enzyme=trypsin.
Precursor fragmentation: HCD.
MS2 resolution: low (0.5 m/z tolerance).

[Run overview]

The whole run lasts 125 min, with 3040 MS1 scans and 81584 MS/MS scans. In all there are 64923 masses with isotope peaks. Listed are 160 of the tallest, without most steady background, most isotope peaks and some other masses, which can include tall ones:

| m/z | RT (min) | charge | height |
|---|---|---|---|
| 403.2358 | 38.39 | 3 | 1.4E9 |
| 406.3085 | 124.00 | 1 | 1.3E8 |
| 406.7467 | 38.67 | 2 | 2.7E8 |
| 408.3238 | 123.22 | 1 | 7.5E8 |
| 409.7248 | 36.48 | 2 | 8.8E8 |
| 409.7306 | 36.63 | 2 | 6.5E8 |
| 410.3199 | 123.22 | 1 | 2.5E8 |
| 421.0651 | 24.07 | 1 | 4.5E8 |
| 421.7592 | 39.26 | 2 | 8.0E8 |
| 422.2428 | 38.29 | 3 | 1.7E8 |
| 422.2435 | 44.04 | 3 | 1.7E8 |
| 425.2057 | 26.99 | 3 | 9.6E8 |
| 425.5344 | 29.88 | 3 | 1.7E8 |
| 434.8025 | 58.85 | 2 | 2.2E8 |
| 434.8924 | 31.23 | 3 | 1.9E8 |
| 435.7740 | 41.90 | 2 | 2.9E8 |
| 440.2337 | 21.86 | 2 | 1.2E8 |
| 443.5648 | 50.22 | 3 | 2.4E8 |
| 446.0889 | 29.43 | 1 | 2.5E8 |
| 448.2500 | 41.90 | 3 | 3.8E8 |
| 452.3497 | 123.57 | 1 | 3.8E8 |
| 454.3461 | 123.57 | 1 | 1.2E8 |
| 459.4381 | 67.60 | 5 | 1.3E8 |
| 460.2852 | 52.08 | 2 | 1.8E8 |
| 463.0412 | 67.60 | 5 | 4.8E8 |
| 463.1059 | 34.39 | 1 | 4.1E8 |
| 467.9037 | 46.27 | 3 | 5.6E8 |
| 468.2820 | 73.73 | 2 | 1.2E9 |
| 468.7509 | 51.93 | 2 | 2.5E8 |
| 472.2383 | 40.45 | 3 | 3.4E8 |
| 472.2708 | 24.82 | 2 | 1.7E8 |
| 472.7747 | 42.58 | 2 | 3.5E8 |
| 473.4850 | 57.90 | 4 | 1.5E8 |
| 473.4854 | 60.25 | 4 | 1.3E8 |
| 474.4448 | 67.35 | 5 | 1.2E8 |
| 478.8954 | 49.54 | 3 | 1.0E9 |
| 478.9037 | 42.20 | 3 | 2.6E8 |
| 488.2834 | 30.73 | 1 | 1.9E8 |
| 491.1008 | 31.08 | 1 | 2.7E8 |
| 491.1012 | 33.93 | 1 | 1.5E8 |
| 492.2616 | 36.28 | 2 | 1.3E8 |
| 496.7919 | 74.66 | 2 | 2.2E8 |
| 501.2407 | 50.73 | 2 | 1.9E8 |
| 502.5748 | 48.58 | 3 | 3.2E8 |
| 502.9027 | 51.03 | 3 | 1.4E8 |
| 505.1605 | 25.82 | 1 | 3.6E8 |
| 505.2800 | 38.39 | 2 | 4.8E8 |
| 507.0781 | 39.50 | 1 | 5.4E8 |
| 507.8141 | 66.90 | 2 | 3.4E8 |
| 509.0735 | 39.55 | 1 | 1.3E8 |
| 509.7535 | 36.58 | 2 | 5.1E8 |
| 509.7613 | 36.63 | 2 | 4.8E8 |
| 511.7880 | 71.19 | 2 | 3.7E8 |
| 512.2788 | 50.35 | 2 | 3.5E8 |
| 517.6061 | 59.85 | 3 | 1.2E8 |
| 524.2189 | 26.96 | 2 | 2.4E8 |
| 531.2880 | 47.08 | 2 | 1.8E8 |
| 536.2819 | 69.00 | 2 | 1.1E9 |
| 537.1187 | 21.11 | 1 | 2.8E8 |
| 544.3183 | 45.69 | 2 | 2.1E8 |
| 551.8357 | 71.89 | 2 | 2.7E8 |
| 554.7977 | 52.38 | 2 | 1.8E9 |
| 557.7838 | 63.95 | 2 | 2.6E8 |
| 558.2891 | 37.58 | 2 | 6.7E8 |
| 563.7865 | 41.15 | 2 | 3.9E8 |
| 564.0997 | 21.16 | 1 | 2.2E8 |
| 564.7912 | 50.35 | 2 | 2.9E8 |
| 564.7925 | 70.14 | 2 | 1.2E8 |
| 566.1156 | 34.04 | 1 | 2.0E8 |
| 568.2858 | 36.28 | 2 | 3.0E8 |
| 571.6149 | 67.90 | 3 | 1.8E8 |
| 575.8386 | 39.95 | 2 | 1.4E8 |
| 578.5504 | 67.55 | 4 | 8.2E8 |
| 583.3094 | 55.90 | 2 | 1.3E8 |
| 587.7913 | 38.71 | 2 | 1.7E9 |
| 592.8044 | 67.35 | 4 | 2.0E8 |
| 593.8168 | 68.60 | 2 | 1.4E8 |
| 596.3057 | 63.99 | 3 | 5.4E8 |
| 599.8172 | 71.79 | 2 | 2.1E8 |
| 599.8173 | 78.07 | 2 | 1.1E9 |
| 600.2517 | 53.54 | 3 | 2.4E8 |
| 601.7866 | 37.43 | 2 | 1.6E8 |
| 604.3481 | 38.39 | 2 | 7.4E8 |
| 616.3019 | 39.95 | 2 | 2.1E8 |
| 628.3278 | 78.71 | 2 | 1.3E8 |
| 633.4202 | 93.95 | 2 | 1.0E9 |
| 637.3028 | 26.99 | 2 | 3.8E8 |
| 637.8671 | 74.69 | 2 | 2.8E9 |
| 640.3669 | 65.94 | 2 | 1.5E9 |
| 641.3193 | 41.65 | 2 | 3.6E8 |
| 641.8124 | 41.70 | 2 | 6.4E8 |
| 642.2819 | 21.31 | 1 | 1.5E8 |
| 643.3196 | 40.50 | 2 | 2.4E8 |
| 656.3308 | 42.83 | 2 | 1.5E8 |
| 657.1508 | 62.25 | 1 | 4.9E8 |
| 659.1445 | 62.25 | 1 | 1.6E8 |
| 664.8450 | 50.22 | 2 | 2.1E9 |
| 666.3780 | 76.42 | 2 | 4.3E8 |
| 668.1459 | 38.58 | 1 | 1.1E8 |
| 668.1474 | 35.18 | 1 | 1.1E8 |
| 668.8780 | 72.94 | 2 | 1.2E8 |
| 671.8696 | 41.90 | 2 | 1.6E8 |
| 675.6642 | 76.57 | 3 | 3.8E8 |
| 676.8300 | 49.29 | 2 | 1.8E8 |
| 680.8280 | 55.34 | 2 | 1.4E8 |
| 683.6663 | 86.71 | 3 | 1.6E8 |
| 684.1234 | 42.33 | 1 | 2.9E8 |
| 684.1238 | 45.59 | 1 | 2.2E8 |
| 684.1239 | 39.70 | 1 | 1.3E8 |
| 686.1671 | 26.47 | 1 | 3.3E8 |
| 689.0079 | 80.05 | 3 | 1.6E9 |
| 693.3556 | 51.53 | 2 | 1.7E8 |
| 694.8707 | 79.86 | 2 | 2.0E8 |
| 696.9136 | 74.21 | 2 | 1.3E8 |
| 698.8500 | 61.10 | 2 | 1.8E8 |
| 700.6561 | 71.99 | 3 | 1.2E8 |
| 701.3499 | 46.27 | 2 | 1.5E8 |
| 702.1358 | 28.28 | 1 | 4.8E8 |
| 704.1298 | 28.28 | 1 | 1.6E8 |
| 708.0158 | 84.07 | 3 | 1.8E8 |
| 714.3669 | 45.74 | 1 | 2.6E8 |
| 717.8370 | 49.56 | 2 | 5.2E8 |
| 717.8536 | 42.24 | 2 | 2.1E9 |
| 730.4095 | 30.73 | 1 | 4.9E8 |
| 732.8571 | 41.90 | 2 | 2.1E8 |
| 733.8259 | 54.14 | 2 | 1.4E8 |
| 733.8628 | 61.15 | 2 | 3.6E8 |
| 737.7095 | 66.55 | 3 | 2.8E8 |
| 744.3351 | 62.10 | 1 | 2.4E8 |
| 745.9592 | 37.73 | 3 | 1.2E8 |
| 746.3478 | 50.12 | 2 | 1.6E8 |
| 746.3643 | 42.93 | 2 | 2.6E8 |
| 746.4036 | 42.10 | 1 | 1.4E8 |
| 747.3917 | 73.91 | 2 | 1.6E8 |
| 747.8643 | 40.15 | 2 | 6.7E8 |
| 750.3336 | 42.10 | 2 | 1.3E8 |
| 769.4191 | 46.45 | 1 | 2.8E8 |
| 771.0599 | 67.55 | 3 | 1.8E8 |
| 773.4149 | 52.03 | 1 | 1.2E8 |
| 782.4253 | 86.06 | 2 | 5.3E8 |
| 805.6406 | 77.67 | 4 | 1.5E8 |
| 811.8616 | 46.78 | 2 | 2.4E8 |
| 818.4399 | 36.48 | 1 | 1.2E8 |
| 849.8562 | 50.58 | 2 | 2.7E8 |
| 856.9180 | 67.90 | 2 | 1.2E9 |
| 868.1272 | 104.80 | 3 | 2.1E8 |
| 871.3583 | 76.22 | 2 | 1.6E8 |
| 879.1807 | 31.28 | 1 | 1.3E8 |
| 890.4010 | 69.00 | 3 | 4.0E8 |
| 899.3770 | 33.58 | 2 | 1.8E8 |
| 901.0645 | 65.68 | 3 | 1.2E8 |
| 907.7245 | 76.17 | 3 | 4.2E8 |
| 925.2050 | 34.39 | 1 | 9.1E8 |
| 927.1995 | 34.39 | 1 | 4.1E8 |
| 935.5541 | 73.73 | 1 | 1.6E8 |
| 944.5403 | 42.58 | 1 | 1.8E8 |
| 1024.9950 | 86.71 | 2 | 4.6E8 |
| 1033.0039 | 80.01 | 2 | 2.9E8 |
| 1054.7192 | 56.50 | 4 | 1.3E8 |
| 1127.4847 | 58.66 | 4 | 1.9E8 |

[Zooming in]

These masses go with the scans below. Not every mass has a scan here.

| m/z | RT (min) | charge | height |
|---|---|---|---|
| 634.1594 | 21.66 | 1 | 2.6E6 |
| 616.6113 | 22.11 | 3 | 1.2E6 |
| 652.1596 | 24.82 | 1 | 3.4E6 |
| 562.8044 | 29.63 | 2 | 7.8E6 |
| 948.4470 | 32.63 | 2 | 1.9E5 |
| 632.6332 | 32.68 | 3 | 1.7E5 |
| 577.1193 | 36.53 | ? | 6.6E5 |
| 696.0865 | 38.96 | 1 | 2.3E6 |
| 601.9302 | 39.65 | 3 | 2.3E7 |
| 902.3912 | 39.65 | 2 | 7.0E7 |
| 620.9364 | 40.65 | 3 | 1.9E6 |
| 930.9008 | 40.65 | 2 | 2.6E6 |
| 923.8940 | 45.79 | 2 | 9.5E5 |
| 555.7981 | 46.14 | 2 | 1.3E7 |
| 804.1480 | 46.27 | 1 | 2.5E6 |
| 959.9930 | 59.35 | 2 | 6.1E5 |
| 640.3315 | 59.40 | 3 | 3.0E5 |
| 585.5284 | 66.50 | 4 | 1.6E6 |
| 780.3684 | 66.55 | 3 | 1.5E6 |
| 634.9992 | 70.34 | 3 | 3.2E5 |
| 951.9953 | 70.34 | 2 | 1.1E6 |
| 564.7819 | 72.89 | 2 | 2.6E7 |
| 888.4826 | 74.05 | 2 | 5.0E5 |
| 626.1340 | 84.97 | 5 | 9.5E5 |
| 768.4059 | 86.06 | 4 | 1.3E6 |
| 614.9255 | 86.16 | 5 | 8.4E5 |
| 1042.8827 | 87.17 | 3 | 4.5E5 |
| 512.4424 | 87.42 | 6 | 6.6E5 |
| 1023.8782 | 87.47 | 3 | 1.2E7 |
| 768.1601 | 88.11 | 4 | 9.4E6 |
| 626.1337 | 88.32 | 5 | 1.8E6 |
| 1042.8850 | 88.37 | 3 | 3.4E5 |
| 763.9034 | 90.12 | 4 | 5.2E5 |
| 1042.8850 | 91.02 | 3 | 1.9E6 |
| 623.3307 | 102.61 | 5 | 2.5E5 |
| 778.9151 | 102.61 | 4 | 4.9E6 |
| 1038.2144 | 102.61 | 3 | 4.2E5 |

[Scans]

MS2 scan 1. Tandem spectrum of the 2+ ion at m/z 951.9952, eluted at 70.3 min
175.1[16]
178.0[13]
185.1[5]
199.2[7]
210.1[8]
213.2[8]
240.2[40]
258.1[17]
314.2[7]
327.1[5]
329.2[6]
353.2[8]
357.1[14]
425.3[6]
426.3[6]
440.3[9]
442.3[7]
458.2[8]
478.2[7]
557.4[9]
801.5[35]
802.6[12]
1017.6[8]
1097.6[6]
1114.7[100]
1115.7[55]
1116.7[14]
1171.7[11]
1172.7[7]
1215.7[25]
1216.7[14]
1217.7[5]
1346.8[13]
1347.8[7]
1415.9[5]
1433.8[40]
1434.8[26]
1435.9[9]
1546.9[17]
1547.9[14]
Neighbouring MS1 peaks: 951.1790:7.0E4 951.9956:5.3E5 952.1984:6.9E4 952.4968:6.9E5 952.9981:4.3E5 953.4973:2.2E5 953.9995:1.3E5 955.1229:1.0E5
Top hit: GTVVLSMTPSEPIITSDR (confident)
Peak labels:
y1	175.1
b3-H2O	240.2
b3	258.1
a4	329.2
b4	357.1
a5	442.3
y4	478.2
b6	557.4
y7	801.5
y7 iso1	802.6
y9	1017.6
y10-NH3	1097.6
y10	1114.7
y10 iso1	1115.7
a12	1171.7
y11	1215.7
y11 iso1	1216.7
y12	1346.8
y12 iso1	1347.8
y13-H2O	1415.9
y13	1433.8
y13 iso1	1434.8
y14	1546.9
y14 iso1	1547.9

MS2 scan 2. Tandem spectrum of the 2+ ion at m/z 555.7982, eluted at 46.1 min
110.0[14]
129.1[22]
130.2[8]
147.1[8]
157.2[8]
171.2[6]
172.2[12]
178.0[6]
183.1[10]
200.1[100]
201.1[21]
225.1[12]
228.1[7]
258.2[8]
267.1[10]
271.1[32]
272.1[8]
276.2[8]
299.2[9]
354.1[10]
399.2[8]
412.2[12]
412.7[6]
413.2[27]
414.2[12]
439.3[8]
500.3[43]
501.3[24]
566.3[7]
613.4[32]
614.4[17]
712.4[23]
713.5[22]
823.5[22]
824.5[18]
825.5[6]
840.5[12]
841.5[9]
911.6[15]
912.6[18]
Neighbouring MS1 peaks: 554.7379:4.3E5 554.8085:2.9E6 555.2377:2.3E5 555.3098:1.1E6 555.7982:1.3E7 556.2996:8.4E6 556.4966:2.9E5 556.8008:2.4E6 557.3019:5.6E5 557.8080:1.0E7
Top hit: (carb)-GVAQVISHEK (fairly confident)
Peak labels:
immonium H	110.0
y1-H2O	129.1
y1	147.1
a2	172.2
b2-NH3	183.1
b2	200.1
y2-H2O	258.2
b3	271.1
y2	276.2
b4	399.2
y3	413.2
y4	500.3
y5	613.4
y6	712.4
y7-NH3	823.5
y7	840.5
y8	911.6

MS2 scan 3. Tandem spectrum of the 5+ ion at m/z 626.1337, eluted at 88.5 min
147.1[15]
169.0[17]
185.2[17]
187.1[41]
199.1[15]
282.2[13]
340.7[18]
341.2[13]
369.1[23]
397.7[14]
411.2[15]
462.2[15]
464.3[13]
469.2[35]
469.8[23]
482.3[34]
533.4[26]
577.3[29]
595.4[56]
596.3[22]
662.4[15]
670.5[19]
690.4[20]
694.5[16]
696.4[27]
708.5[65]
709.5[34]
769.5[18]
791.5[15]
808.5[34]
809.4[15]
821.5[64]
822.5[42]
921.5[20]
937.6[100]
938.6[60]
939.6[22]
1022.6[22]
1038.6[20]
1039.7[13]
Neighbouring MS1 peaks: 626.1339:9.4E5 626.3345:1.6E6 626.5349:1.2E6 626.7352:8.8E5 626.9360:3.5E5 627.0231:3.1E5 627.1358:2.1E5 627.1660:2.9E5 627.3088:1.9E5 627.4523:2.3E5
Top hit: (cam)-LLSHSLLVTLAC(cam)HLPNDFTPAVHASLDK (doubtful)
Peak labels:
y1	147.1
b7++	411.2
y4	462.2
y9++	469.2
y5	533.4
b5-H2O	577.3
b5	595.4
b5 iso1	596.3
y6	670.5
b6-H2O	690.4
b6	708.5
b6 iso1	709.5
y7	769.5
b14++	808.5
b7	821.5
b7 iso1	822.5
y9	937.6
y9 iso1	938.6
y10	1038.6
y10 iso1	1039.7

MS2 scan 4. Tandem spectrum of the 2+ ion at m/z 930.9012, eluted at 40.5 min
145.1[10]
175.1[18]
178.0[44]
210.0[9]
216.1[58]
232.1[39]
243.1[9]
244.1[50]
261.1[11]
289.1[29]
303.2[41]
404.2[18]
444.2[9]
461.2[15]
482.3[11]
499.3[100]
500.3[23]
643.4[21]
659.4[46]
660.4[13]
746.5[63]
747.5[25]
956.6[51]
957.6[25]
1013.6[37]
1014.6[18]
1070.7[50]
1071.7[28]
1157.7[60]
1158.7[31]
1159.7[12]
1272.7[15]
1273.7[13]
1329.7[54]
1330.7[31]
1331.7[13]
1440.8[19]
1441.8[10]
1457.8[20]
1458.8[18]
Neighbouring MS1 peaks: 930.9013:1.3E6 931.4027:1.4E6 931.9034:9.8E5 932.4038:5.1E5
Top hit: (cam)-DAC(cam)QGDSGGPLSC(cam)PVAGR (doubtful) or D(cam)AC(cam)QGDSGGPLSC(cam)PVAGR (doubtful)
The peaks do not settle the modification site.
Peak labels, assuming the first:
a1	145.1
y1	175.1
a2	216.1
y2	232.1
b2	244.1
y3	303.2
b3	404.2
y5-NH3	482.3
y5	499.3
y5 iso1	500.3
y6	659.4
y6 iso1	660.4
y7	746.5
y7 iso1	747.5
y9	956.6
y9 iso1	957.6
y10	1013.6
y10 iso1	1014.6
y11	1070.7
y11 iso1	1071.7
y12	1157.7
y12 iso1	1158.7
y13	1272.7
y13 iso1	1273.7
y14	1329.7
y14 iso1	1330.7
y15-NH3	1440.8
y15-NH3 iso1	1441.8
y15	1457.8
y15 iso1	1458.8

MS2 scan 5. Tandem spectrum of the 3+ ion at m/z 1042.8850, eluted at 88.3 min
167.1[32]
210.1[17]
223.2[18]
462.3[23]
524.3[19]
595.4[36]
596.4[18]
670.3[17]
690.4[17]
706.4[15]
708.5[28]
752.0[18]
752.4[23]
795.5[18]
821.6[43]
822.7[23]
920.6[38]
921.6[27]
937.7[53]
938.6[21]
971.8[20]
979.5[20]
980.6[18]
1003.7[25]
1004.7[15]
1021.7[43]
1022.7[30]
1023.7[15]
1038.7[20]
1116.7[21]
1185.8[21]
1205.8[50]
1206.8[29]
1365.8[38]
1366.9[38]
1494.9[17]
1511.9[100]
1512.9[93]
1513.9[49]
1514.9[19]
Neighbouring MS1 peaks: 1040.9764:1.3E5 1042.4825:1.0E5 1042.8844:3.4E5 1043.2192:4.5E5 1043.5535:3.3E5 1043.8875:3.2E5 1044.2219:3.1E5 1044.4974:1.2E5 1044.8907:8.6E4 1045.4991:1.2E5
Top hit: (cam)-LLSHSLLVTLAC(cam)HLPNDFTPAVHASLDK (doubtful) or LLSH(cam)SLLVTLAC(cam)HLPNDFTPAVHASLDK (doubtful)
The peaks do not settle the modification site.
Peak labels, assuming the first:
y4	462.3
b5	595.4
b5 iso1	596.4
y6	670.3
b6-H2O	690.4
b6	708.5
b13++	752.0
b7	821.6
b7 iso1	822.7
b8	920.6
b8 iso1	921.6
y9	937.7
y9 iso1	938.6
b17++	971.8
b9-H2O	1003.7
b9-H2O iso1	1004.7
b9	1021.7
b9 iso1	1022.7
y10	1038.7
b10-H2O	1116.7
y11	1185.8
b11	1205.8
b11 iso1	1206.8
b12	1365.8
b12 iso1	1366.9
y14	1511.9
y14 iso1	1512.9

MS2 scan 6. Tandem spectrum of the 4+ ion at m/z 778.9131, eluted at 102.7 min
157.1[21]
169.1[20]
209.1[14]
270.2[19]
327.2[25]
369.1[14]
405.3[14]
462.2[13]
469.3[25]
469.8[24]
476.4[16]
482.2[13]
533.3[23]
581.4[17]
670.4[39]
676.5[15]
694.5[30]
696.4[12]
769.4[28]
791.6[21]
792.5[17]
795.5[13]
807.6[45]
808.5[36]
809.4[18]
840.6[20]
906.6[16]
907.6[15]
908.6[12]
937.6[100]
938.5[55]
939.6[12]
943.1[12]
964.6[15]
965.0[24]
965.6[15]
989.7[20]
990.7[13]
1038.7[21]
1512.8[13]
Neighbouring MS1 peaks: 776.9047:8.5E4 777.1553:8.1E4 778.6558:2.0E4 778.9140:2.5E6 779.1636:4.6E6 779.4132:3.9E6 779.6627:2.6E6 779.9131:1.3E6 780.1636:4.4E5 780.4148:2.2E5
Top hit: (carb)-LLSHSLLVTLAC(cam)HLPNDFTPAVHASLDK (fairly confident)
Peak labels:
b1	157.1
b2	270.2
y4	462.2
y9++	469.3
b4-H2O	476.4
y5	533.3
b5	581.4
y6	670.4
b12++ or b6-H2O	676.5
b6	694.5
y7	769.4
b7	807.6
y8	840.6
b8	906.6
y9	937.6
y9 iso1	938.5
b17++	964.6
b9-H2O or b27+++	989.7
y10	1038.7

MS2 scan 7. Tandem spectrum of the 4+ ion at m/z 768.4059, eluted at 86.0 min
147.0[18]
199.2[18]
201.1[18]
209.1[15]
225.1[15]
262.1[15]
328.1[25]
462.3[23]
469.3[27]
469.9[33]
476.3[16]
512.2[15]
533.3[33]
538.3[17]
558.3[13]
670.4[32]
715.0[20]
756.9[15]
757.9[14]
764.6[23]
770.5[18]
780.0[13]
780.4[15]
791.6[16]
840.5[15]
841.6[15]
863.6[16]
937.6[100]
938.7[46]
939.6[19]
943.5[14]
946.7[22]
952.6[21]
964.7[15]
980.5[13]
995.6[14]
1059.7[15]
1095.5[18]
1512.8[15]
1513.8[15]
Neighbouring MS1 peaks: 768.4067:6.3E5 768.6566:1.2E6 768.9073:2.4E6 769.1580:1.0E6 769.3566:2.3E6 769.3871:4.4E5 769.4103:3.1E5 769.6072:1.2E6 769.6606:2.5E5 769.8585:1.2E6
Against scan 6, the neutral mass is about 42.03 Da lighter. Recurring here: scan 6's y4, y5, y6, y8, y9 and y9++. Moved by the same mass, divided by the ion's charge: scan 6's b17++ to 943.5.
Top hit: LLSHSLLVTLAC(cam)HLPN(deam)DFTPAVHASLDK (leaning)
Peak labels:
y1	147.0
a2	199.2
y2	262.1
y4	462.3
y9++	469.3
y5	533.3
b5	538.3
y6	670.4
y14++	756.9
b7	764.6
b14++	780.4
y8	840.5
b8	863.6
y9	937.6
y9 iso1	938.7
b17++	943.5
b9-H2O	946.7
b9	964.7
b10-H2O	1059.7
y14	1512.8
y14 iso1	1513.8

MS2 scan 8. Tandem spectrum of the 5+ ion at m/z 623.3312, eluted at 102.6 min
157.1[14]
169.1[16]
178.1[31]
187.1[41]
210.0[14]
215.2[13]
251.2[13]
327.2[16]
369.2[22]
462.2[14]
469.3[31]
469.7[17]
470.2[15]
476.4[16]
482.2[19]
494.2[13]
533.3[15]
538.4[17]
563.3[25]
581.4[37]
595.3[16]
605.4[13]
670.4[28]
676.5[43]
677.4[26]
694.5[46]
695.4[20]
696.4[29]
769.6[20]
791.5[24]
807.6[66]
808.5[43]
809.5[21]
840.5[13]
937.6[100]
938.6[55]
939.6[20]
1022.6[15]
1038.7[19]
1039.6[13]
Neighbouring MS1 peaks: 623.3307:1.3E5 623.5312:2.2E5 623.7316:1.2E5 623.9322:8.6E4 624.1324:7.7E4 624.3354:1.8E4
Same neutral mass as scan 6, in a different charge state and at about the same time. Recurring here: scan 6's y4, y5, y6, y7, y8, y9, y9++ and y10.
Top hit: (carb)-LLSHSLLVTLAC(cam)HLPNDFTPAVHASLDK (fairly confident)
Peak labels:
b1	157.1
y4	462.2
y9++	469.3
b4-H2O	476.4
b4	494.2
y5	533.3
b5-H2O	563.3
b5	581.4
b16+++	605.4
y6	670.4
b12++ or b6-H2O	676.5
b6	694.5
b6 iso1	695.4
y7	769.6
b7	807.6
b7 iso1	808.5
y8	840.5
y9	937.6
y9 iso1	938.6
y10	1038.7
y10 iso1	1039.6

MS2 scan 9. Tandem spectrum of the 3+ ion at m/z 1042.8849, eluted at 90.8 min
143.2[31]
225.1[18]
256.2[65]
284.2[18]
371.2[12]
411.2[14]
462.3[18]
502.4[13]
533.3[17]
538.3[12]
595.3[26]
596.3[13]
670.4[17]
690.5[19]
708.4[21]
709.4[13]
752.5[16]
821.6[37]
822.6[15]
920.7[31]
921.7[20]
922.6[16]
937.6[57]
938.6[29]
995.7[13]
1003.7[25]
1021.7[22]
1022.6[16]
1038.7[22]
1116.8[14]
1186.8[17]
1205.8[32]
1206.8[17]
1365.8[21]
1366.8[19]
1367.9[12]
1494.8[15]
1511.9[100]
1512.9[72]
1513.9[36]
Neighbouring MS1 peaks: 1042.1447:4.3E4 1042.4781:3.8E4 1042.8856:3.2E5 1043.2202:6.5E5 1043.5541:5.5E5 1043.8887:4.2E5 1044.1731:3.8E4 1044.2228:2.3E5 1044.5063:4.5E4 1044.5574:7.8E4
Against scan 6, this peptide measures about 14.01 Da heavier. Recurring here: that scan's y4, y5, y6, y9 and y10. Moved by the same mass: that scan's b2 to 284.2, b5 to 595.3, b6 to 708.4, b7 to 821.6, b8 to 920.7.
Top hit: (cam)-LLSHSLLVTLAC(cam)HLPNDFTPAVHASLDK (leaning)
Peak labels:
a1	143.2
a2	256.2
b2	284.2
b3	371.2
b7++	411.2
y4	462.3
y5	533.3
b5	595.3
b5 iso1	596.3
y6	670.4
b6-H2O	690.5
b6	708.4
b7	821.6
b7 iso1	822.6
b8	920.7
b8 iso1	921.7
y9	937.6
y9 iso1	938.6
b9-H2O	1003.7
b9	1021.7
b9 iso1	1022.6
y10	1038.7
b10-H2O	1116.8
b11	1205.8
b11 iso1	1206.8
b12	1365.8
b12 iso1	1366.8
y14	1511.9
y14 iso1	1512.9

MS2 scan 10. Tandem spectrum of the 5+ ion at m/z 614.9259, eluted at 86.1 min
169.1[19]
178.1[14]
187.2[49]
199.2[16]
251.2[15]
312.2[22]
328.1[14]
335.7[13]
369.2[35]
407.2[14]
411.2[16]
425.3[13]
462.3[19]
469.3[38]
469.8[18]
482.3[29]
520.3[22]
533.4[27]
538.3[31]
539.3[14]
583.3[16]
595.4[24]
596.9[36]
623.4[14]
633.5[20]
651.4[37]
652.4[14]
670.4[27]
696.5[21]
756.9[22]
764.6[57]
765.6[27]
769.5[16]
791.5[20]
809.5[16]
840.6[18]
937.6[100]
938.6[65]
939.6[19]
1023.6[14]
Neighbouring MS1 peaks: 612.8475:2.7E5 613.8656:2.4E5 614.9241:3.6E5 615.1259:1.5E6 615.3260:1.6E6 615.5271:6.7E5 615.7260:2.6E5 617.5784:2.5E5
Against scan 8, this peptide measures about 42.03 Da lighter. The peaks in common include scan 8's y4, y5, y6, y7, y8, y9 and y9++.
Top hit: LLSHSLLVTLAC(cam)HLPN(deam)DFTPAVHASLDK (leaning)
Peak labels:
a2	199.2
y6++	335.7
y4	462.3
y9++	469.3
y5	533.4
b5	538.3
b5 iso1	539.3
b6-H2O	633.5
b6	651.4
y6	670.4
y14++	756.9
b7	764.6
b7 iso1	765.6
y7	769.5
y8	840.6
y9	937.6
y9 iso1	938.6

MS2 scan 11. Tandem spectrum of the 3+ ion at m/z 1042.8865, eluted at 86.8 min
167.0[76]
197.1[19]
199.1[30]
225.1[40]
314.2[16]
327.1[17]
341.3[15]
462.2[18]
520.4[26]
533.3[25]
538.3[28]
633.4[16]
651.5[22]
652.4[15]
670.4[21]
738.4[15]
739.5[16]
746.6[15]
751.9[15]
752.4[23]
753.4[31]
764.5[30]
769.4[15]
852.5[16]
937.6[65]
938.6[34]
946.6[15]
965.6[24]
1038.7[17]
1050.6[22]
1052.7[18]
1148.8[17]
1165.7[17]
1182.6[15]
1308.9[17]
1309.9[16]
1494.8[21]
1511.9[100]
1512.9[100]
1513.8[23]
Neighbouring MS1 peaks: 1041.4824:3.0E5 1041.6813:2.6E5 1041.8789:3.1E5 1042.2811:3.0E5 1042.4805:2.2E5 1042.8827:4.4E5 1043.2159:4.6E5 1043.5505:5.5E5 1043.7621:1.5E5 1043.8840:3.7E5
Against scan 6, the neutral mass is about 14.01 Da heavier. The peaks in common include that scan's y4, y5, y6, y7, y9 and y10.
Top hit: LLSHSLLVTLAC(cam)H(cam)LPNDFTPAVHASLDK (leaning)
Peak labels:
a2	199.1
b3	314.2
y4	462.2
b5-H2O	520.4
y5	533.3
b5	538.3
b6-H2O	633.4
b6	651.5
y6	670.4
b7-H2O	746.6
b13++	751.9
b7	764.5
y7	769.4
y9	937.6
y9 iso1	938.6
b9-H2O	946.6
y10	1038.7
b11	1148.8
b12	1308.9
b12 iso1	1309.9
y14	1511.9
y14 iso1	1512.9

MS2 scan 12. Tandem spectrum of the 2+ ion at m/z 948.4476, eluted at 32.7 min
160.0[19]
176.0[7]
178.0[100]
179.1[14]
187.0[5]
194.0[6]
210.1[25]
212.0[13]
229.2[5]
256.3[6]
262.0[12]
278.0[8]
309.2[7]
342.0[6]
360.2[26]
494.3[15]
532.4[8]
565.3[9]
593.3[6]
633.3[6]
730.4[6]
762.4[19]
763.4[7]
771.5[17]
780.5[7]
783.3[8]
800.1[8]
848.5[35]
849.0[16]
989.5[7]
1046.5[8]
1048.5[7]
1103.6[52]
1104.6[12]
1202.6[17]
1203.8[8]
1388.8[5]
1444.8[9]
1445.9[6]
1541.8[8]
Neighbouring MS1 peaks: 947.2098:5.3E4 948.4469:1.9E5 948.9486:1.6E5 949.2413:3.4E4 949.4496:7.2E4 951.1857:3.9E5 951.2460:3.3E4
Top hit: EAPGPGGQVGGQVETGDAGGR (confident)
Peak labels:
y4	360.2
y6	532.4
y7	633.3
y8	762.4
y8 iso1	763.4
y17++	771.5
y18++	800.1
y19++	848.5
y10	989.5
y11	1046.5
y12	1103.6
y12 iso1	1104.6
y13	1202.6
y13 iso1	1203.8
y16	1444.8
y16 iso1	1445.9
y17	1541.8

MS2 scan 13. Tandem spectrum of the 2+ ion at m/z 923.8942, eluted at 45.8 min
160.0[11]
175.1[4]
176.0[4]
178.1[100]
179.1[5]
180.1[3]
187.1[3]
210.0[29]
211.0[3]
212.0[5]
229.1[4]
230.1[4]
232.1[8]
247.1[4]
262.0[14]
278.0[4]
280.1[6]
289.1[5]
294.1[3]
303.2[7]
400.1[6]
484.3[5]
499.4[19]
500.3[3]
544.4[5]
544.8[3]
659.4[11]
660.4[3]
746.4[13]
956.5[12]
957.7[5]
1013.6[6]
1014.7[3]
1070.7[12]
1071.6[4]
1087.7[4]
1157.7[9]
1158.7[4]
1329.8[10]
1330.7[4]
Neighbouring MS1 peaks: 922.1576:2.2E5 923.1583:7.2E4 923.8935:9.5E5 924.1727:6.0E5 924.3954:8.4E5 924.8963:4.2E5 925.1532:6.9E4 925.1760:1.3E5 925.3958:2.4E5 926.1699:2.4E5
Top hit: (carb)-DAC(cam)QGDSGGPLSC(cam)PVAGR (leaning)
Peak labels:
y1	175.1
b2	230.1
y2	232.1
y3	303.2
y5	499.4
y6	659.4
y6 iso1	660.4
y7	746.4
y9	956.5
y9 iso1	957.7
y10	1013.6
y10 iso1	1014.7
y11	1070.7
y11 iso1	1071.6
y12	1157.7
y12 iso1	1158.7
y14	1329.8
y14 iso1	1330.7

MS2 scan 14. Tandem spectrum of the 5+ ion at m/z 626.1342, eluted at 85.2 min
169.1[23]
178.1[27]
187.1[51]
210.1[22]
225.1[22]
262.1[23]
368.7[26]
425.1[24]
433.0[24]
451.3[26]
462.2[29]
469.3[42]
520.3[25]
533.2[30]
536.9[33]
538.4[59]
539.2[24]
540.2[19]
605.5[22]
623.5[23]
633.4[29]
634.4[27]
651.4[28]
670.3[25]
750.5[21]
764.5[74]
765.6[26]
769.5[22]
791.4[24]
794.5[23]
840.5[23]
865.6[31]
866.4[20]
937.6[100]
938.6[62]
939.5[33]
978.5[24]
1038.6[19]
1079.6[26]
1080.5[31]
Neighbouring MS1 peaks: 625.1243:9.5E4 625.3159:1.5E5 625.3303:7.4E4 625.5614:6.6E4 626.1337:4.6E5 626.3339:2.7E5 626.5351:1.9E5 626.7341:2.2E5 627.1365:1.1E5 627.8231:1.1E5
Against scan 6, this peptide measures about 14.01 Da heavier. Recurring here: that scan's y4, y5, y6, y7, y8, y9, y9++ and y10.
Top hit: LLSHSLLVTLAC(cam)H(cam)LPNDFTPAVHASLDK (tentative) or LLSHSLLVTLAC(cam)HLPND(cam)FTPAVHASLDK (doubtful)
The peaks do not settle the modification site.
Peak labels, assuming the first:
y2	262.1
b4	451.3
y4	462.2
y9++	469.3
y5	533.2
b5	538.4
b5 iso1	539.2
a6	623.5
b6-H2O	633.4
b6	651.4
y6	670.3
b7	764.5
b7 iso1	765.6
y7	769.5
y8	840.5
b23+++	865.6
y9	937.6
y9 iso1	938.6
y10	1038.6

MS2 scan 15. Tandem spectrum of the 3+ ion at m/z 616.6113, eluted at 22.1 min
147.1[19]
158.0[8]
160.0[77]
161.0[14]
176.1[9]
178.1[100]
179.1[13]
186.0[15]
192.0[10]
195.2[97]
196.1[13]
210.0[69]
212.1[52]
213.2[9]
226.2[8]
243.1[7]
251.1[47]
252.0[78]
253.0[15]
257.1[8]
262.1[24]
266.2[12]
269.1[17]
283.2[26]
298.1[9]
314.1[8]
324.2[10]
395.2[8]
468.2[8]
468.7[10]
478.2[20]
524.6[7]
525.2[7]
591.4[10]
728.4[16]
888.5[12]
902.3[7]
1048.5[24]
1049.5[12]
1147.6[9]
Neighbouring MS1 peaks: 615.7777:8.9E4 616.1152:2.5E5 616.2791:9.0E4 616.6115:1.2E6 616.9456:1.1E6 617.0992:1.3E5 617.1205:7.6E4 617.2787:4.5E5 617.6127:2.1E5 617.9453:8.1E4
Top hit: (cam)-KMANAGAVC(cam)C(cam)HLSEDK (leaning) or K(cam)MANAGAVC(cam)C(cam)HLSEDK (doubtful)
The peaks do not settle the modification site.
Peak labels, assuming the first:
y1	147.1
a1	158.0
b1	186.0
b4++	252.0
y2	262.1
y4	478.2
y8++	524.6
y5	591.4
y6	728.4
y7	888.5
y8	1048.5
y8 iso1	1049.5
y9	1147.6

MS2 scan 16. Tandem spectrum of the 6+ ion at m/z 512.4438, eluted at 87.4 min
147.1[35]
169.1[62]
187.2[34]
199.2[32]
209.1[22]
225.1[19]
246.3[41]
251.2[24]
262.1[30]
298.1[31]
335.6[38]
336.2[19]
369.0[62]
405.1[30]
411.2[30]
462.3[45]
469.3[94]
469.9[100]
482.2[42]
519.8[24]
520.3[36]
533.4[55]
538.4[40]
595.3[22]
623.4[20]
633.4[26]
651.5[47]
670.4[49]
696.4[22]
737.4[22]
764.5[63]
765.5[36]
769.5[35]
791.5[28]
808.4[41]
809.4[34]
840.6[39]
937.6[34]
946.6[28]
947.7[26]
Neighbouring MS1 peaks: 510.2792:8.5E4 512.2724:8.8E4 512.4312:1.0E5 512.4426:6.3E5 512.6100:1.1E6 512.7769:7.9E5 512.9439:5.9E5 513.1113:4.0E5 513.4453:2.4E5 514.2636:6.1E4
Compared with scan 8, this peptide measures about 43.00 Da lighter. Recurring here: scan 8's y4, y5, y6, y7, y8, y9 and y9++. Shifted by that mass: scan 8's b5 to 538.4, b6 to 651.5, b7 to 764.5.
Top hit: LLSHSLLVTLAC(cam)HLPNDFTPAVHASLDK (confident)
Peak labels:
y1	147.1
a2	199.2
b2-H2O	209.1
y2	262.1
y4	462.3
y9++	469.3
y10++	519.8
y5	533.4
b5	538.4
b6-H2O	633.4
b6	651.5
y6	670.4
b7	764.5
b7 iso1	765.5
y7	769.5
y8	840.6
y9	937.6
b9-H2O	946.6

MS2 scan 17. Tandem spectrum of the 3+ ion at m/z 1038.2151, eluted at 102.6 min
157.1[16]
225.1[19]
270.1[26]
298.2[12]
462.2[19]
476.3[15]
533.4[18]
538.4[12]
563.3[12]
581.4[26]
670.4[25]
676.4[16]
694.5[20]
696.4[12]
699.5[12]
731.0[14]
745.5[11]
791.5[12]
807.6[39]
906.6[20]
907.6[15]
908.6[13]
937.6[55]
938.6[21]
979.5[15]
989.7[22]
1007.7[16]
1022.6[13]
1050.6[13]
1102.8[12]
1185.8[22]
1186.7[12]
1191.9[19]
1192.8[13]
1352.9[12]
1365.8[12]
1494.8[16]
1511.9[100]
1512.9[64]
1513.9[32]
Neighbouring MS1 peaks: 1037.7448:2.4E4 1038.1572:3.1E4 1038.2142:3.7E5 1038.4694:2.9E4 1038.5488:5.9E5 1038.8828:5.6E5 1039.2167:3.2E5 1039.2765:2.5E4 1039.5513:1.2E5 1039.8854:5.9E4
The same neutral mass as scan 6, in a different charge state and at about the same time. Recurring here: that scan's b5, b6, b7, b8, y4, y5, y6 and y9.
Top hit: (carb)-LLSHSLLVTLAC(cam)HLPNDFTPAVHASLDK (fairly confident)
Peak labels:
b1	157.1
b2	270.1
y4	462.2
b4-H2O	476.3
y5	533.4
b5-H2O	563.3
b5	581.4
y6	670.4
b6-H2O or b12++	676.4
b6	694.5
b7	807.6
b8	906.6
y9	937.6
y9 iso1	938.6
b9-H2O or b27+++	989.7
b9	1007.7
b10-H2O	1102.8
y11	1185.8
y11 iso1	1186.7
b11	1191.9
b11 iso1	1192.8
y14-NH3	1494.8
y14	1511.9
y14 iso1	1512.9

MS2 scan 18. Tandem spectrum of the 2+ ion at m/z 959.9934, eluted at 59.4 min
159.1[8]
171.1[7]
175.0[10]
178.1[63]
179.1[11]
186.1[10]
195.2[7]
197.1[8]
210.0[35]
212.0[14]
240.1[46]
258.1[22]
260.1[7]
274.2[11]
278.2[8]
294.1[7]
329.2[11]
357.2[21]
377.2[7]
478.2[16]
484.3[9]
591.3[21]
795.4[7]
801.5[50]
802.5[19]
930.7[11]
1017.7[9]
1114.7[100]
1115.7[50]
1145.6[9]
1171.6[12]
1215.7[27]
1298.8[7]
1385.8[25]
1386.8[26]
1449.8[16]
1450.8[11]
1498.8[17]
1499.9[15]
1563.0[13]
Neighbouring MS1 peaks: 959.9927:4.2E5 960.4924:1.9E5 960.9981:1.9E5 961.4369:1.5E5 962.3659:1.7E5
Against scan 1, the neutral mass is about 16.00 Da heavier. The peaks in common include scan 1's b3, b4, y1, y4, y7, y9 and y10. Shifted by that mass: that scan's y13 to 1449.8, y14 to 1563.0.
Top hit: GTVVLSM(ox)TPSEPIITSDR (confident)
Peak labels:
b2	159.1
y1	175.0
b3	258.1
b4	357.2
y3	377.2
y4	478.2
y5	591.3
y7	801.5
y7 iso1	802.5
y8	930.7
y9	1017.7
y10	1114.7
y10 iso1	1115.7
y11 or b12	1215.7
y13	1449.8
y13 iso1	1450.8
y14	1563.0

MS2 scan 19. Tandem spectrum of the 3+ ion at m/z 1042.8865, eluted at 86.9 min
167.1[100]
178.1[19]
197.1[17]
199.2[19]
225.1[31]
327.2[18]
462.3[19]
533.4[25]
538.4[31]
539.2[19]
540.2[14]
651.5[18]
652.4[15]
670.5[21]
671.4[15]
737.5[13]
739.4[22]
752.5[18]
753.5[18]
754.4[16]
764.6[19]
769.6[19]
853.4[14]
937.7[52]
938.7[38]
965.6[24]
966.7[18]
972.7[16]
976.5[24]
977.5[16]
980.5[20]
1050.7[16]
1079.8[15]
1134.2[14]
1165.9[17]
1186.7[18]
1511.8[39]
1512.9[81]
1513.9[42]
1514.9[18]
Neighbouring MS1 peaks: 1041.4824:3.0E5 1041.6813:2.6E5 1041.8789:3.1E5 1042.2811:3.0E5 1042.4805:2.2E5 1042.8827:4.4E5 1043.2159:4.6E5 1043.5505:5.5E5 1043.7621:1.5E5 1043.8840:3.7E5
Top hit: LLSHSLLVTLAC(cam)H(cam)LPNDFTPAVHASLDK (doubtful)
Peak labels:
a2	199.2
y4	462.3
y5	533.4
b5	538.4
b6	651.5
y6	670.5
b7	764.6
y7	769.6
y9	937.7
y9 iso1	938.7
y14	1511.8

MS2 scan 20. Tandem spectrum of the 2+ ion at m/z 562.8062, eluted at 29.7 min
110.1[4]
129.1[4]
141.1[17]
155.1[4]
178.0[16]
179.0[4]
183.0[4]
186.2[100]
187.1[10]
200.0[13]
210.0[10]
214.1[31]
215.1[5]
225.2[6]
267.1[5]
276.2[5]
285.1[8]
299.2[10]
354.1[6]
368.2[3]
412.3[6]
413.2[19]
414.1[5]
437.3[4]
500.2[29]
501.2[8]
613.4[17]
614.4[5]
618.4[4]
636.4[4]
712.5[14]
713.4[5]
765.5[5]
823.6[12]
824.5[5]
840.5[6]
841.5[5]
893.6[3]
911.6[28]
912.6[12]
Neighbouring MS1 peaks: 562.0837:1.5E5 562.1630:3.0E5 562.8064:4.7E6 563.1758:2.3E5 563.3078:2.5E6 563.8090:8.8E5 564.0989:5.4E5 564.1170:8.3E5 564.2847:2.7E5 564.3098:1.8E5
Relative to scan 2, this peptide measures about 14.02 Da heavier. The peaks in common include scan 2's y2, y4, y5, y7 and y8. Shifted by that mass: that scan's b2 to 214.1, b3 to 285.1.
Top hit: (cam)-GVAQVISHEK (leaning)
Peak labels:
immonium H	110.1
y1-H2O	129.1
a2	186.2
b2	214.1
b3-H2O	267.1
y2	276.2
b3	285.1
y3 or b4	413.2
y4	500.2
y4 iso1	501.2
y5	613.4
y5 iso1	614.4
y6 or b7	712.5
y7-NH3	823.6
y7-NH3 iso1	824.5
y7	840.5
y8-H2O	893.6
y8	911.6
y8 iso1	912.6

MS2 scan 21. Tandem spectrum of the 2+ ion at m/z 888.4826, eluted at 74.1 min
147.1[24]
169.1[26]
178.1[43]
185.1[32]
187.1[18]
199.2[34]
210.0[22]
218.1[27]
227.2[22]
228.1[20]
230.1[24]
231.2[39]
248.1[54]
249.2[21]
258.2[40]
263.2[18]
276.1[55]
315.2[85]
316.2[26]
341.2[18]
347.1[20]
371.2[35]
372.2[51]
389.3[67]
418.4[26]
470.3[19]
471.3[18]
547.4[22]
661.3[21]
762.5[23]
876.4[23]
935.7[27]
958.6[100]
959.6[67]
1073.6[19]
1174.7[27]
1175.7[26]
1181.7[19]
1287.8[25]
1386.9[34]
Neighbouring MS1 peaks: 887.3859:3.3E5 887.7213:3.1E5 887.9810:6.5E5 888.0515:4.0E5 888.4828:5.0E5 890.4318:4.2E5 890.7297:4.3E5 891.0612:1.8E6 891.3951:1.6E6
Top hit: QFIVITDPVTNEGTLK at M+1 (confident)
Peak labels:
y1	147.1
a2	248.1
b2-H2O	258.2
b2	276.1
b3-H2O	371.2
b3-NH3	372.2
b3	389.3
y4	418.4
b4-H2O	470.3
y5	547.4
y6	661.3
y7	762.5
y9	958.6
y9 iso1	959.6
y10	1073.6
y11	1174.7
y12	1287.8
y13	1386.9

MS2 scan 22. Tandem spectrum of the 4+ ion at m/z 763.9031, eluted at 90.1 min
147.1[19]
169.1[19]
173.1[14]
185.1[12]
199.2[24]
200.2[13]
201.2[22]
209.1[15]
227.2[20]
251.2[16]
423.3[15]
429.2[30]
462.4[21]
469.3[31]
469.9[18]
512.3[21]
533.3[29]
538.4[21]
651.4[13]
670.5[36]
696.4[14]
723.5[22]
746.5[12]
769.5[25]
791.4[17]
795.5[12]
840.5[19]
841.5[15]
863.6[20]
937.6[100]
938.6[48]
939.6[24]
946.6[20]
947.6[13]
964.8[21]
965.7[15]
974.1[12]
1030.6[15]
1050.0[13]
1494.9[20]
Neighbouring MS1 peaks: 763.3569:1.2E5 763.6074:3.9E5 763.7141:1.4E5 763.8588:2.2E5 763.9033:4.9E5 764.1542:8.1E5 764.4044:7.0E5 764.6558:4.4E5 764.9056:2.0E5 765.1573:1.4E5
Against scan 16, this peptide measures about 17.04 Da lighter. The peaks in common include that scan's y1, y4, y5, y6, y7, y8, y9 and y9++.
Top hit: LLSHSLLVTLAC(cam)HLPN(-nh3)DFTPAVHASLDK (leaning)
Peak labels:
y1	147.1
a2	199.2
b2	227.2
y4	462.4
y9++	469.3
y5	533.3
b5	538.4
b6	651.4
y6	670.5
b13++	723.5
b7-H2O	746.5
y7	769.5
y8	840.5
b8	863.6
y9	937.6
y9 iso1	938.6
b9-H2O	946.6
b9-H2O iso1	947.6
b9	964.8
b9 iso1	965.7
y14	1494.9

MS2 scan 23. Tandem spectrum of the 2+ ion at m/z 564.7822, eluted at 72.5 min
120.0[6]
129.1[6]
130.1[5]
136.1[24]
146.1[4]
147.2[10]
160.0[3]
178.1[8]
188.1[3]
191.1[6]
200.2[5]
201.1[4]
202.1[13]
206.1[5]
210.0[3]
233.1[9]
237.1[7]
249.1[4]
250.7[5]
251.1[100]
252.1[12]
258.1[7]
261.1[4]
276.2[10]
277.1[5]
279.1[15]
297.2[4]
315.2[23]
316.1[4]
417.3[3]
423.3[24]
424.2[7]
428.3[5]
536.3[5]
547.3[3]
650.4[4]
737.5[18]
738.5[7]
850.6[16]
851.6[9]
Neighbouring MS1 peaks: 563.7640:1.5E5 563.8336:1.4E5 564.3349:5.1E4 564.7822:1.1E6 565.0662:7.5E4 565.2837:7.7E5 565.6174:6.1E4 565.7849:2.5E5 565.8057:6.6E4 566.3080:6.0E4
Top hit: DYLSNIFEK (confident)
Peak labels:
immonium F	120.0
y1-H2O	129.1
immonium Y	136.1
y1	147.2
a2	251.1
y2-H2O	258.1
b2-H2O	261.1
y2	276.2
b2	279.1
y3	423.3
y3 iso1	424.2
y4	536.3
y5	650.4
y6	737.5
y6 iso1	738.5
y7	850.6
y7 iso1	851.6

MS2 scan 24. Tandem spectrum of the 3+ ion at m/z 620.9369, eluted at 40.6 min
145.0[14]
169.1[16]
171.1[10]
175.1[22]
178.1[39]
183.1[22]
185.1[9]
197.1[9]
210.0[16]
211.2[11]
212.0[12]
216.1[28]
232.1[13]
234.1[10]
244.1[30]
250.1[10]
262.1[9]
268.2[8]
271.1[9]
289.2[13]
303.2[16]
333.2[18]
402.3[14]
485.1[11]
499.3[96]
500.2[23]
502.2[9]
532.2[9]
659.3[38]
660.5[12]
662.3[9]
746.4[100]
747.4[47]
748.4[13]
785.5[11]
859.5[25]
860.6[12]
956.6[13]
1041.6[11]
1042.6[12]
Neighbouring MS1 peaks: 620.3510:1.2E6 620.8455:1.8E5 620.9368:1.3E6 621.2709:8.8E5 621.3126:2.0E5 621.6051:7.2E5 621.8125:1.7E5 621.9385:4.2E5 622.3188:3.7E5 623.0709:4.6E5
Top hit: (cam)-DAC(cam)QGDSGGPLSC(cam)PVAGR (tentative) or D(cam)AC(cam)QGDSGGPLSC(cam)PVAGR (doubtful)
The peaks do not settle the modification site.
Peak labels, assuming the first:
a1	145.0
y1	175.1
a2	216.1
y2	232.1
b2	244.1
y3	303.2
y4	402.3
y5	499.3
y5 iso1	500.2
b4	532.2
y6	659.3
y6 iso1	660.5
y7	746.4
y7 iso1	747.4
y8	859.5
y8 iso1	860.6
y9	956.6

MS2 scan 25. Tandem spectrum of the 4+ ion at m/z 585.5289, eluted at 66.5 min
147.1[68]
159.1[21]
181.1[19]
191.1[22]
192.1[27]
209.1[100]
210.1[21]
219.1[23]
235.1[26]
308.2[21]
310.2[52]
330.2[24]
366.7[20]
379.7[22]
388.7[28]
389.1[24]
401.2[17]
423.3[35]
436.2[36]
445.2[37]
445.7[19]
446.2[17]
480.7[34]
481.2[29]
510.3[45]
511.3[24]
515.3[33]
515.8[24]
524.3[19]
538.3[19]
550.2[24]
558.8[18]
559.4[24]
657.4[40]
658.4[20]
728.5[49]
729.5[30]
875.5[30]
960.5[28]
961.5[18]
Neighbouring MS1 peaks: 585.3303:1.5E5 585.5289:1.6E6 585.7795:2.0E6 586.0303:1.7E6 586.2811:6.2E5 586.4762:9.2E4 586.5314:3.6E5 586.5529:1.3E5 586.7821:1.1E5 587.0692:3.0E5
Top hit: AHVDDHTLASSNTDFAFSLYK (confident)
Peak labels:
y1	147.1
a2	181.1
b2-H2O	191.1
b2	209.1
b3	308.2
y2	310.2
b7++	388.7
y3	423.3
b8++	445.2
b9++	480.7
y4	510.3
b10-H2O++	515.3
b10++	524.3
b5	538.3
b11-H2O++	558.8
y5	657.4
y5 iso1	658.4
y6	728.5
y6 iso1	729.5
y7	875.5
b9	960.5
b9 iso1	961.5

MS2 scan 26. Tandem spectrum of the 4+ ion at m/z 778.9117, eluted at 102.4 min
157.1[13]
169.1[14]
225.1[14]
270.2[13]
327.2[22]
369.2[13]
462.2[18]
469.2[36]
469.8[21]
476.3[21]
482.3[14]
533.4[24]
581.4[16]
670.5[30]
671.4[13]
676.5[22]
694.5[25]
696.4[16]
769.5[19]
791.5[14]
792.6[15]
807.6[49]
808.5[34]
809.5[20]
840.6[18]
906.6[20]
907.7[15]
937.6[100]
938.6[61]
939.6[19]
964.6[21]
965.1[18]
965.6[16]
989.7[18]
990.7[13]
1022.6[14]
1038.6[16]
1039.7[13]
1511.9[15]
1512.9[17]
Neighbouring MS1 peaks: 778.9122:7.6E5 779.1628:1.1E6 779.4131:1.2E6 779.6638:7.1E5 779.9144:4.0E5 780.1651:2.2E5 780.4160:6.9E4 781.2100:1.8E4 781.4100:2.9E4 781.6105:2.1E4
Same neutral mass as scan 8, in a different charge state and at about the same time. The peaks in common include that scan's y4, y5, y6, y7, y8, y9, y9++ and y10.
Top hit: (carb)-LLSHSLLVTLAC(cam)HLPNDFTPAVHASLDK (fairly confident)
Peak labels:
b1	157.1
b2	270.2
y4	462.2
y9++	469.2
b4-H2O	476.3
y5	533.4
b5	581.4
y6	670.5
y6 iso1	671.4
b6-H2O or b12++	676.5
b6	694.5
y7	769.5
b14-H2O++	792.6
b7	807.6
y8	840.6
b8	906.6
b8 iso1	907.7
y9	937.6
y9 iso1	938.6
b17++	964.6
b9-H2O	989.7
b9-H2O iso1	990.7
y10	1038.6
y10 iso1	1039.7
y14	1511.9
y14 iso1	1512.9

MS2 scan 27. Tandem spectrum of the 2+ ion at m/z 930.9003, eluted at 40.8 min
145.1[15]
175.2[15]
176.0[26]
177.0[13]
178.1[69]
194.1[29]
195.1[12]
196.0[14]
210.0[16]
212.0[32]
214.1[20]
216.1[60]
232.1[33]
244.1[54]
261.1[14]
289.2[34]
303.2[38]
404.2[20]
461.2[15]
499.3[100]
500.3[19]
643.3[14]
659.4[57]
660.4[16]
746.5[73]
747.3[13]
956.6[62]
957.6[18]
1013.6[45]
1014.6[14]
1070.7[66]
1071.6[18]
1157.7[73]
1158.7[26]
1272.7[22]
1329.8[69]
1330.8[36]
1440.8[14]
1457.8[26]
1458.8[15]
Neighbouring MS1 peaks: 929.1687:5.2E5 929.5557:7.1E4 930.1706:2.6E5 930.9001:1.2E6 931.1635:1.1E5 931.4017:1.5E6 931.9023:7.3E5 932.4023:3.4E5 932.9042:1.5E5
Top hit: D(cam)AC(cam)QGDSGGPLSC(cam)PVAGR (doubtful) or (cam)-DAC(cam)QGDSGGPLSC(cam)PVAGR (doubtful)
The peaks do not settle the modification site.
Peak labels, assuming the first:
a1	145.1
y1	175.2
a2	216.1
y2	232.1
b2	244.1
y3	303.2
b3	404.2
y5	499.3
y5 iso1	500.3
y6	659.4
y6 iso1	660.4
y7	746.5
y7 iso1	747.3
y9	956.6
y9 iso1	957.6
y10	1013.6
y10 iso1	1014.6
y11	1070.7
y11 iso1	1071.6
y12	1157.7
y12 iso1	1158.7
y13	1272.7
y14	1329.8
y14 iso1	1330.8
y15-NH3	1440.8
y15	1457.8
y15 iso1	1458.8

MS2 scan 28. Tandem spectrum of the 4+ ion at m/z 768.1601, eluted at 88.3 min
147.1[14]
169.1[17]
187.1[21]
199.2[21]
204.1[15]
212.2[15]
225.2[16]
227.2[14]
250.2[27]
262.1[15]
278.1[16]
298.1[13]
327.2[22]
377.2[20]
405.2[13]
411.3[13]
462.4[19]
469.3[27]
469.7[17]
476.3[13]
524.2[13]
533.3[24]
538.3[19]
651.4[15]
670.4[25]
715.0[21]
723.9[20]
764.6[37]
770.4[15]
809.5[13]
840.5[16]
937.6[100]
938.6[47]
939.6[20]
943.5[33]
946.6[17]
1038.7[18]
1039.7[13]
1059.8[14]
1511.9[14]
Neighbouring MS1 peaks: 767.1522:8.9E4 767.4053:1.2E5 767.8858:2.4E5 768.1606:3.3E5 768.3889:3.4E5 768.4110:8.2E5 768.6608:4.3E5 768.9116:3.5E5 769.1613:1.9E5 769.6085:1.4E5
The same neutral mass as scan 16, at another charge. Recurring here: that scan's y1, y2, y4, y5, y6, y8, y9 and y9++.
Top hit: LLSHSLLVTLAC(cam)HLPNDFTPAVHASLDK (confident)
Peak labels:
y1	147.1
a2	199.2
b2	227.2
y2	262.1
y4	462.4
y9++	469.3
y5	533.3
b5	538.3
b6	651.4
y6	670.4
b7	764.6
y8	840.5
y9	937.6
y9 iso1	938.6
b9-H2O	946.6
y10	1038.7
y10 iso1	1039.7
b10-H2O	1059.8
y14	1511.9

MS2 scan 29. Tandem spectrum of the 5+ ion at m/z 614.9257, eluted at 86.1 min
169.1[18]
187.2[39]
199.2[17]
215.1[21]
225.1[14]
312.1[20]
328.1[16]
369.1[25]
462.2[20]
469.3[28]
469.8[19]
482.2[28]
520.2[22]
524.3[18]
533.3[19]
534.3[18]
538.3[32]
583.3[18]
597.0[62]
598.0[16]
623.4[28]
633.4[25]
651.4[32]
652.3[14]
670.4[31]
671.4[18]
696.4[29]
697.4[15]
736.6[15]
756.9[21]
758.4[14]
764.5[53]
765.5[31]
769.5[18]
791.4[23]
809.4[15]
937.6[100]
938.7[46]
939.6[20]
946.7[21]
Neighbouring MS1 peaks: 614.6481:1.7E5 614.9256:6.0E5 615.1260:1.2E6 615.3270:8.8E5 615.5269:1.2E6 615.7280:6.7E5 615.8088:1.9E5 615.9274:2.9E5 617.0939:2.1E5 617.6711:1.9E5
Relative to scan 16, the neutral mass is about 0.97 Da heavier. Recurring here: that scan's b6, b7, y4, y5, y6, y7, y9 and y9++.
Top hit: LLSHSLLVTLAC(cam)HLPN(deam)DFTPAVHASLDK (leaning)
Peak labels:
a2	199.2
y4	462.2
y9++	469.3
y5	533.3
b5	538.3
b6-H2O	633.4
b6	651.4
b6 iso1	652.3
y6	670.4
y14++	756.9
b7	764.5
b7 iso1	765.5
y7	769.5
y9	937.6
y9 iso1	938.7

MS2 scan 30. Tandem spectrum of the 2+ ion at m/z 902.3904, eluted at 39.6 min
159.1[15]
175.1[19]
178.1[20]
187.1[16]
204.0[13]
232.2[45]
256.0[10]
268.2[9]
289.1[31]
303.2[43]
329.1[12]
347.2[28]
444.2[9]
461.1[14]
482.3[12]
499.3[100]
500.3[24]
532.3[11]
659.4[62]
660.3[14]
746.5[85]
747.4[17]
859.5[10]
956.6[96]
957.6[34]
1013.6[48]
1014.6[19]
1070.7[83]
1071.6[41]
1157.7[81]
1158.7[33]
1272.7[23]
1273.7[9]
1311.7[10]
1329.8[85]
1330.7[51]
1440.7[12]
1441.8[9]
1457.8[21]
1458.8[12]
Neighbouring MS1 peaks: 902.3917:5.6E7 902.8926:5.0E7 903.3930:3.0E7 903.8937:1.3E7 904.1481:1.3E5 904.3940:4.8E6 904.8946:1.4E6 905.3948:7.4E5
Top hit: DAC(cam)QGDSGGPLSC(cam)PVAGR (confident)
Peak labels:
a2	159.1
y1	175.1
b2	187.1
y2	232.2
y3	303.2
b3-H2O	329.1
b3	347.2
y5-NH3	482.3
y5	499.3
y5 iso1	500.3
b5	532.3
y6	659.4
y6 iso1	660.3
y7	746.5
y7 iso1	747.4
y8	859.5
y9	956.6
y9 iso1	957.6
y10	1013.6
y10 iso1	1014.6
y11	1070.7
y11 iso1	1071.6
y12	1157.7
y12 iso1	1158.7
y13	1272.7
y13 iso1	1273.7
y14-H2O	1311.7
y14	1329.8
y14 iso1	1330.7
y15-NH3	1440.7
y15-NH3 iso1	1441.8
y15	1457.8
y15 iso1	1458.8

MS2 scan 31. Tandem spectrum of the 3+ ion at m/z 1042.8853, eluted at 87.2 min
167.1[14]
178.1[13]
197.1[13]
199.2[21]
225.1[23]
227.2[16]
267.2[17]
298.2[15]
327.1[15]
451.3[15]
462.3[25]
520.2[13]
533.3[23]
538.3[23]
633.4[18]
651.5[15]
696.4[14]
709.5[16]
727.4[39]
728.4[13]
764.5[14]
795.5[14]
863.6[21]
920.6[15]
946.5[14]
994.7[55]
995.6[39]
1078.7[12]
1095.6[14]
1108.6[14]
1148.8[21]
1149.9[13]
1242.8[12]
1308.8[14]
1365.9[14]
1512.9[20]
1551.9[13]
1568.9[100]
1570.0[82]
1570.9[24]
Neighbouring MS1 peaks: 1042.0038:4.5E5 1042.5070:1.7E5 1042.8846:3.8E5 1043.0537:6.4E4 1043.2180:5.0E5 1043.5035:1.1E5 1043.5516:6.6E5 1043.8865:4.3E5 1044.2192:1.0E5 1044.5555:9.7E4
Top hit: none found

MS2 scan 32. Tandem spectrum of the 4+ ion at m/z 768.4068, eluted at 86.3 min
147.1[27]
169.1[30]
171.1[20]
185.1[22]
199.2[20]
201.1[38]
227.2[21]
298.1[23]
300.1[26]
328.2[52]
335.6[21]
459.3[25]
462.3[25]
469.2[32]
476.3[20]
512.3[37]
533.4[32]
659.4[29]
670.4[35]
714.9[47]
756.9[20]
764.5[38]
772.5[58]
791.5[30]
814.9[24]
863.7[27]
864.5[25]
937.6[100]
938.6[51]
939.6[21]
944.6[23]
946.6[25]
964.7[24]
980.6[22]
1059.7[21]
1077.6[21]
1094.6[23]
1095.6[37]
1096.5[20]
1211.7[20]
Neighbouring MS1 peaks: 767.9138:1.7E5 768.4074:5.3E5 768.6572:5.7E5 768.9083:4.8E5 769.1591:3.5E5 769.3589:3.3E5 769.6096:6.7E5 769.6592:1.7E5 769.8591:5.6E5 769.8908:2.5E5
Compared with scan 16, this peptide measures about 0.98 Da heavier. The peaks in common include scan 16's b7, y1, y4, y5, y6, y9 and y9++.
Top hit: LLSHSLLVTLAC(cam)HLPN(deam)DFTPAVHASLDK (leaning)
Peak labels:
y1	147.1
a2	199.2
b2	227.2
y4	462.3
y9++	469.2
y5	533.4
y6	670.4
y14++	756.9
b7	764.5
b8	863.7
y9	937.6
y9 iso1	938.6
b9-H2O	946.6
b9	964.7
b10	1077.6
y20-H2O++	1095.6

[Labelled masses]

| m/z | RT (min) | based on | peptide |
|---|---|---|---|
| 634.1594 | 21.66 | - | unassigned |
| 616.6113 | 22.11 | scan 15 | (cam)-KMANAGAVC(cam)C(cam)HLSEDK (uncertain) |
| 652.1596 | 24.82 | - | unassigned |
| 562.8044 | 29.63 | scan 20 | (cam)-GVAQVISHEK (uncertain) |
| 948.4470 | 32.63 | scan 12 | EAPGPGGQVGGQVETGDAGGR |
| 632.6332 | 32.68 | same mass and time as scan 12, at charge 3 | EAPGPGGQVGGQVETGDAGGR |
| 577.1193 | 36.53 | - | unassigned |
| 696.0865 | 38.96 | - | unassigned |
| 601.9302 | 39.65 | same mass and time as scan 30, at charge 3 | DAC(cam)QGDSGGPLSC(cam)PVAGR |
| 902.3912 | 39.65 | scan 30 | DAC(cam)QGDSGGPLSC(cam)PVAGR |
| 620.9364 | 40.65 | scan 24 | (cam)-DAC(cam)QGDSGGPLSC(cam)PVAGR (uncertain) |
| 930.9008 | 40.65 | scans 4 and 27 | (cam)-DAC(cam)QGDSGGPLSC(cam)PVAGR (only a guess) |
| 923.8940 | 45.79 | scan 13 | (carb)-DAC(cam)QGDSGGPLSC(cam)PVAGR (uncertain) |
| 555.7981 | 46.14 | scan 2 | (carb)-GVAQVISHEK |
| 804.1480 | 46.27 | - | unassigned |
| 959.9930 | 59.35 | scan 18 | GTVVLSM(ox)TPSEPIITSDR |
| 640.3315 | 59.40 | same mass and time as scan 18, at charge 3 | GTVVLSM(ox)TPSEPIITSDR |
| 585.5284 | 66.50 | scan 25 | AHVDDHTLASSNTDFAFSLYK |
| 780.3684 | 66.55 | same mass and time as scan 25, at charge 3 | AHVDDHTLASSNTDFAFSLYK |
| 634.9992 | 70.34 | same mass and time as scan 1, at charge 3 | GTVVLSMTPSEPIITSDR |
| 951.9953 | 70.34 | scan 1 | GTVVLSMTPSEPIITSDR |
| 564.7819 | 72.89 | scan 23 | DYLSNIFEK |
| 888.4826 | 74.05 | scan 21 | QFIVITDPVTNEGTLK at M+1 |
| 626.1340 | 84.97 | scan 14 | LLSHSLLVTLAC(cam)H(cam)LPNDFTPAVHASLDK (uncertain) |
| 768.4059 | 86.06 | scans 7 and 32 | LLSHSLLVTLAC(cam)HLPN(deam)DFTPAVHASLDK (uncertain) |
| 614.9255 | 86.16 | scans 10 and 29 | LLSHSLLVTLAC(cam)HLPN(deam)DFTPAVHASLDK (uncertain) |
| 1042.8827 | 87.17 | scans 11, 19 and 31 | LLSHSLLVTLAC(cam)H(cam)LPNDFTPAVHASLDK (uncertain) |
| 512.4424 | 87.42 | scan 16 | LLSHSLLVTLAC(cam)HLPNDFTPAVHASLDK |
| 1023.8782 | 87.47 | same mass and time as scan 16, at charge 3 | LLSHSLLVTLAC(cam)HLPNDFTPAVHASLDK |
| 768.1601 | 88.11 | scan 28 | LLSHSLLVTLAC(cam)HLPNDFTPAVHASLDK |
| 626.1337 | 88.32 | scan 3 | (cam)-LLSHSLLVTLAC(cam)HLPNDFTPAVHASLDK (only a guess) |
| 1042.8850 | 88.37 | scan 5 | (cam)-LLSHSLLVTLAC(cam)HLPNDFTPAVHASLDK (only a guess) |
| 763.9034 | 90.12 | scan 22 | LLSHSLLVTLAC(cam)HLPN(-nh3)DFTPAVHASLDK (uncertain) |
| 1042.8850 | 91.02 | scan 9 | (cam)-LLSHSLLVTLAC(cam)HLPNDFTPAVHASLDK (uncertain) |
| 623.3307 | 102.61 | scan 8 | (carb)-LLSHSLLVTLAC(cam)HLPNDFTPAVHASLDK |
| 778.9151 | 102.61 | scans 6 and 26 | (carb)-LLSHSLLVTLAC(cam)HLPNDFTPAVHASLDK |
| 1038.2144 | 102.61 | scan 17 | (carb)-LLSHSLLVTLAC(cam)HLPNDFTPAVHASLDK |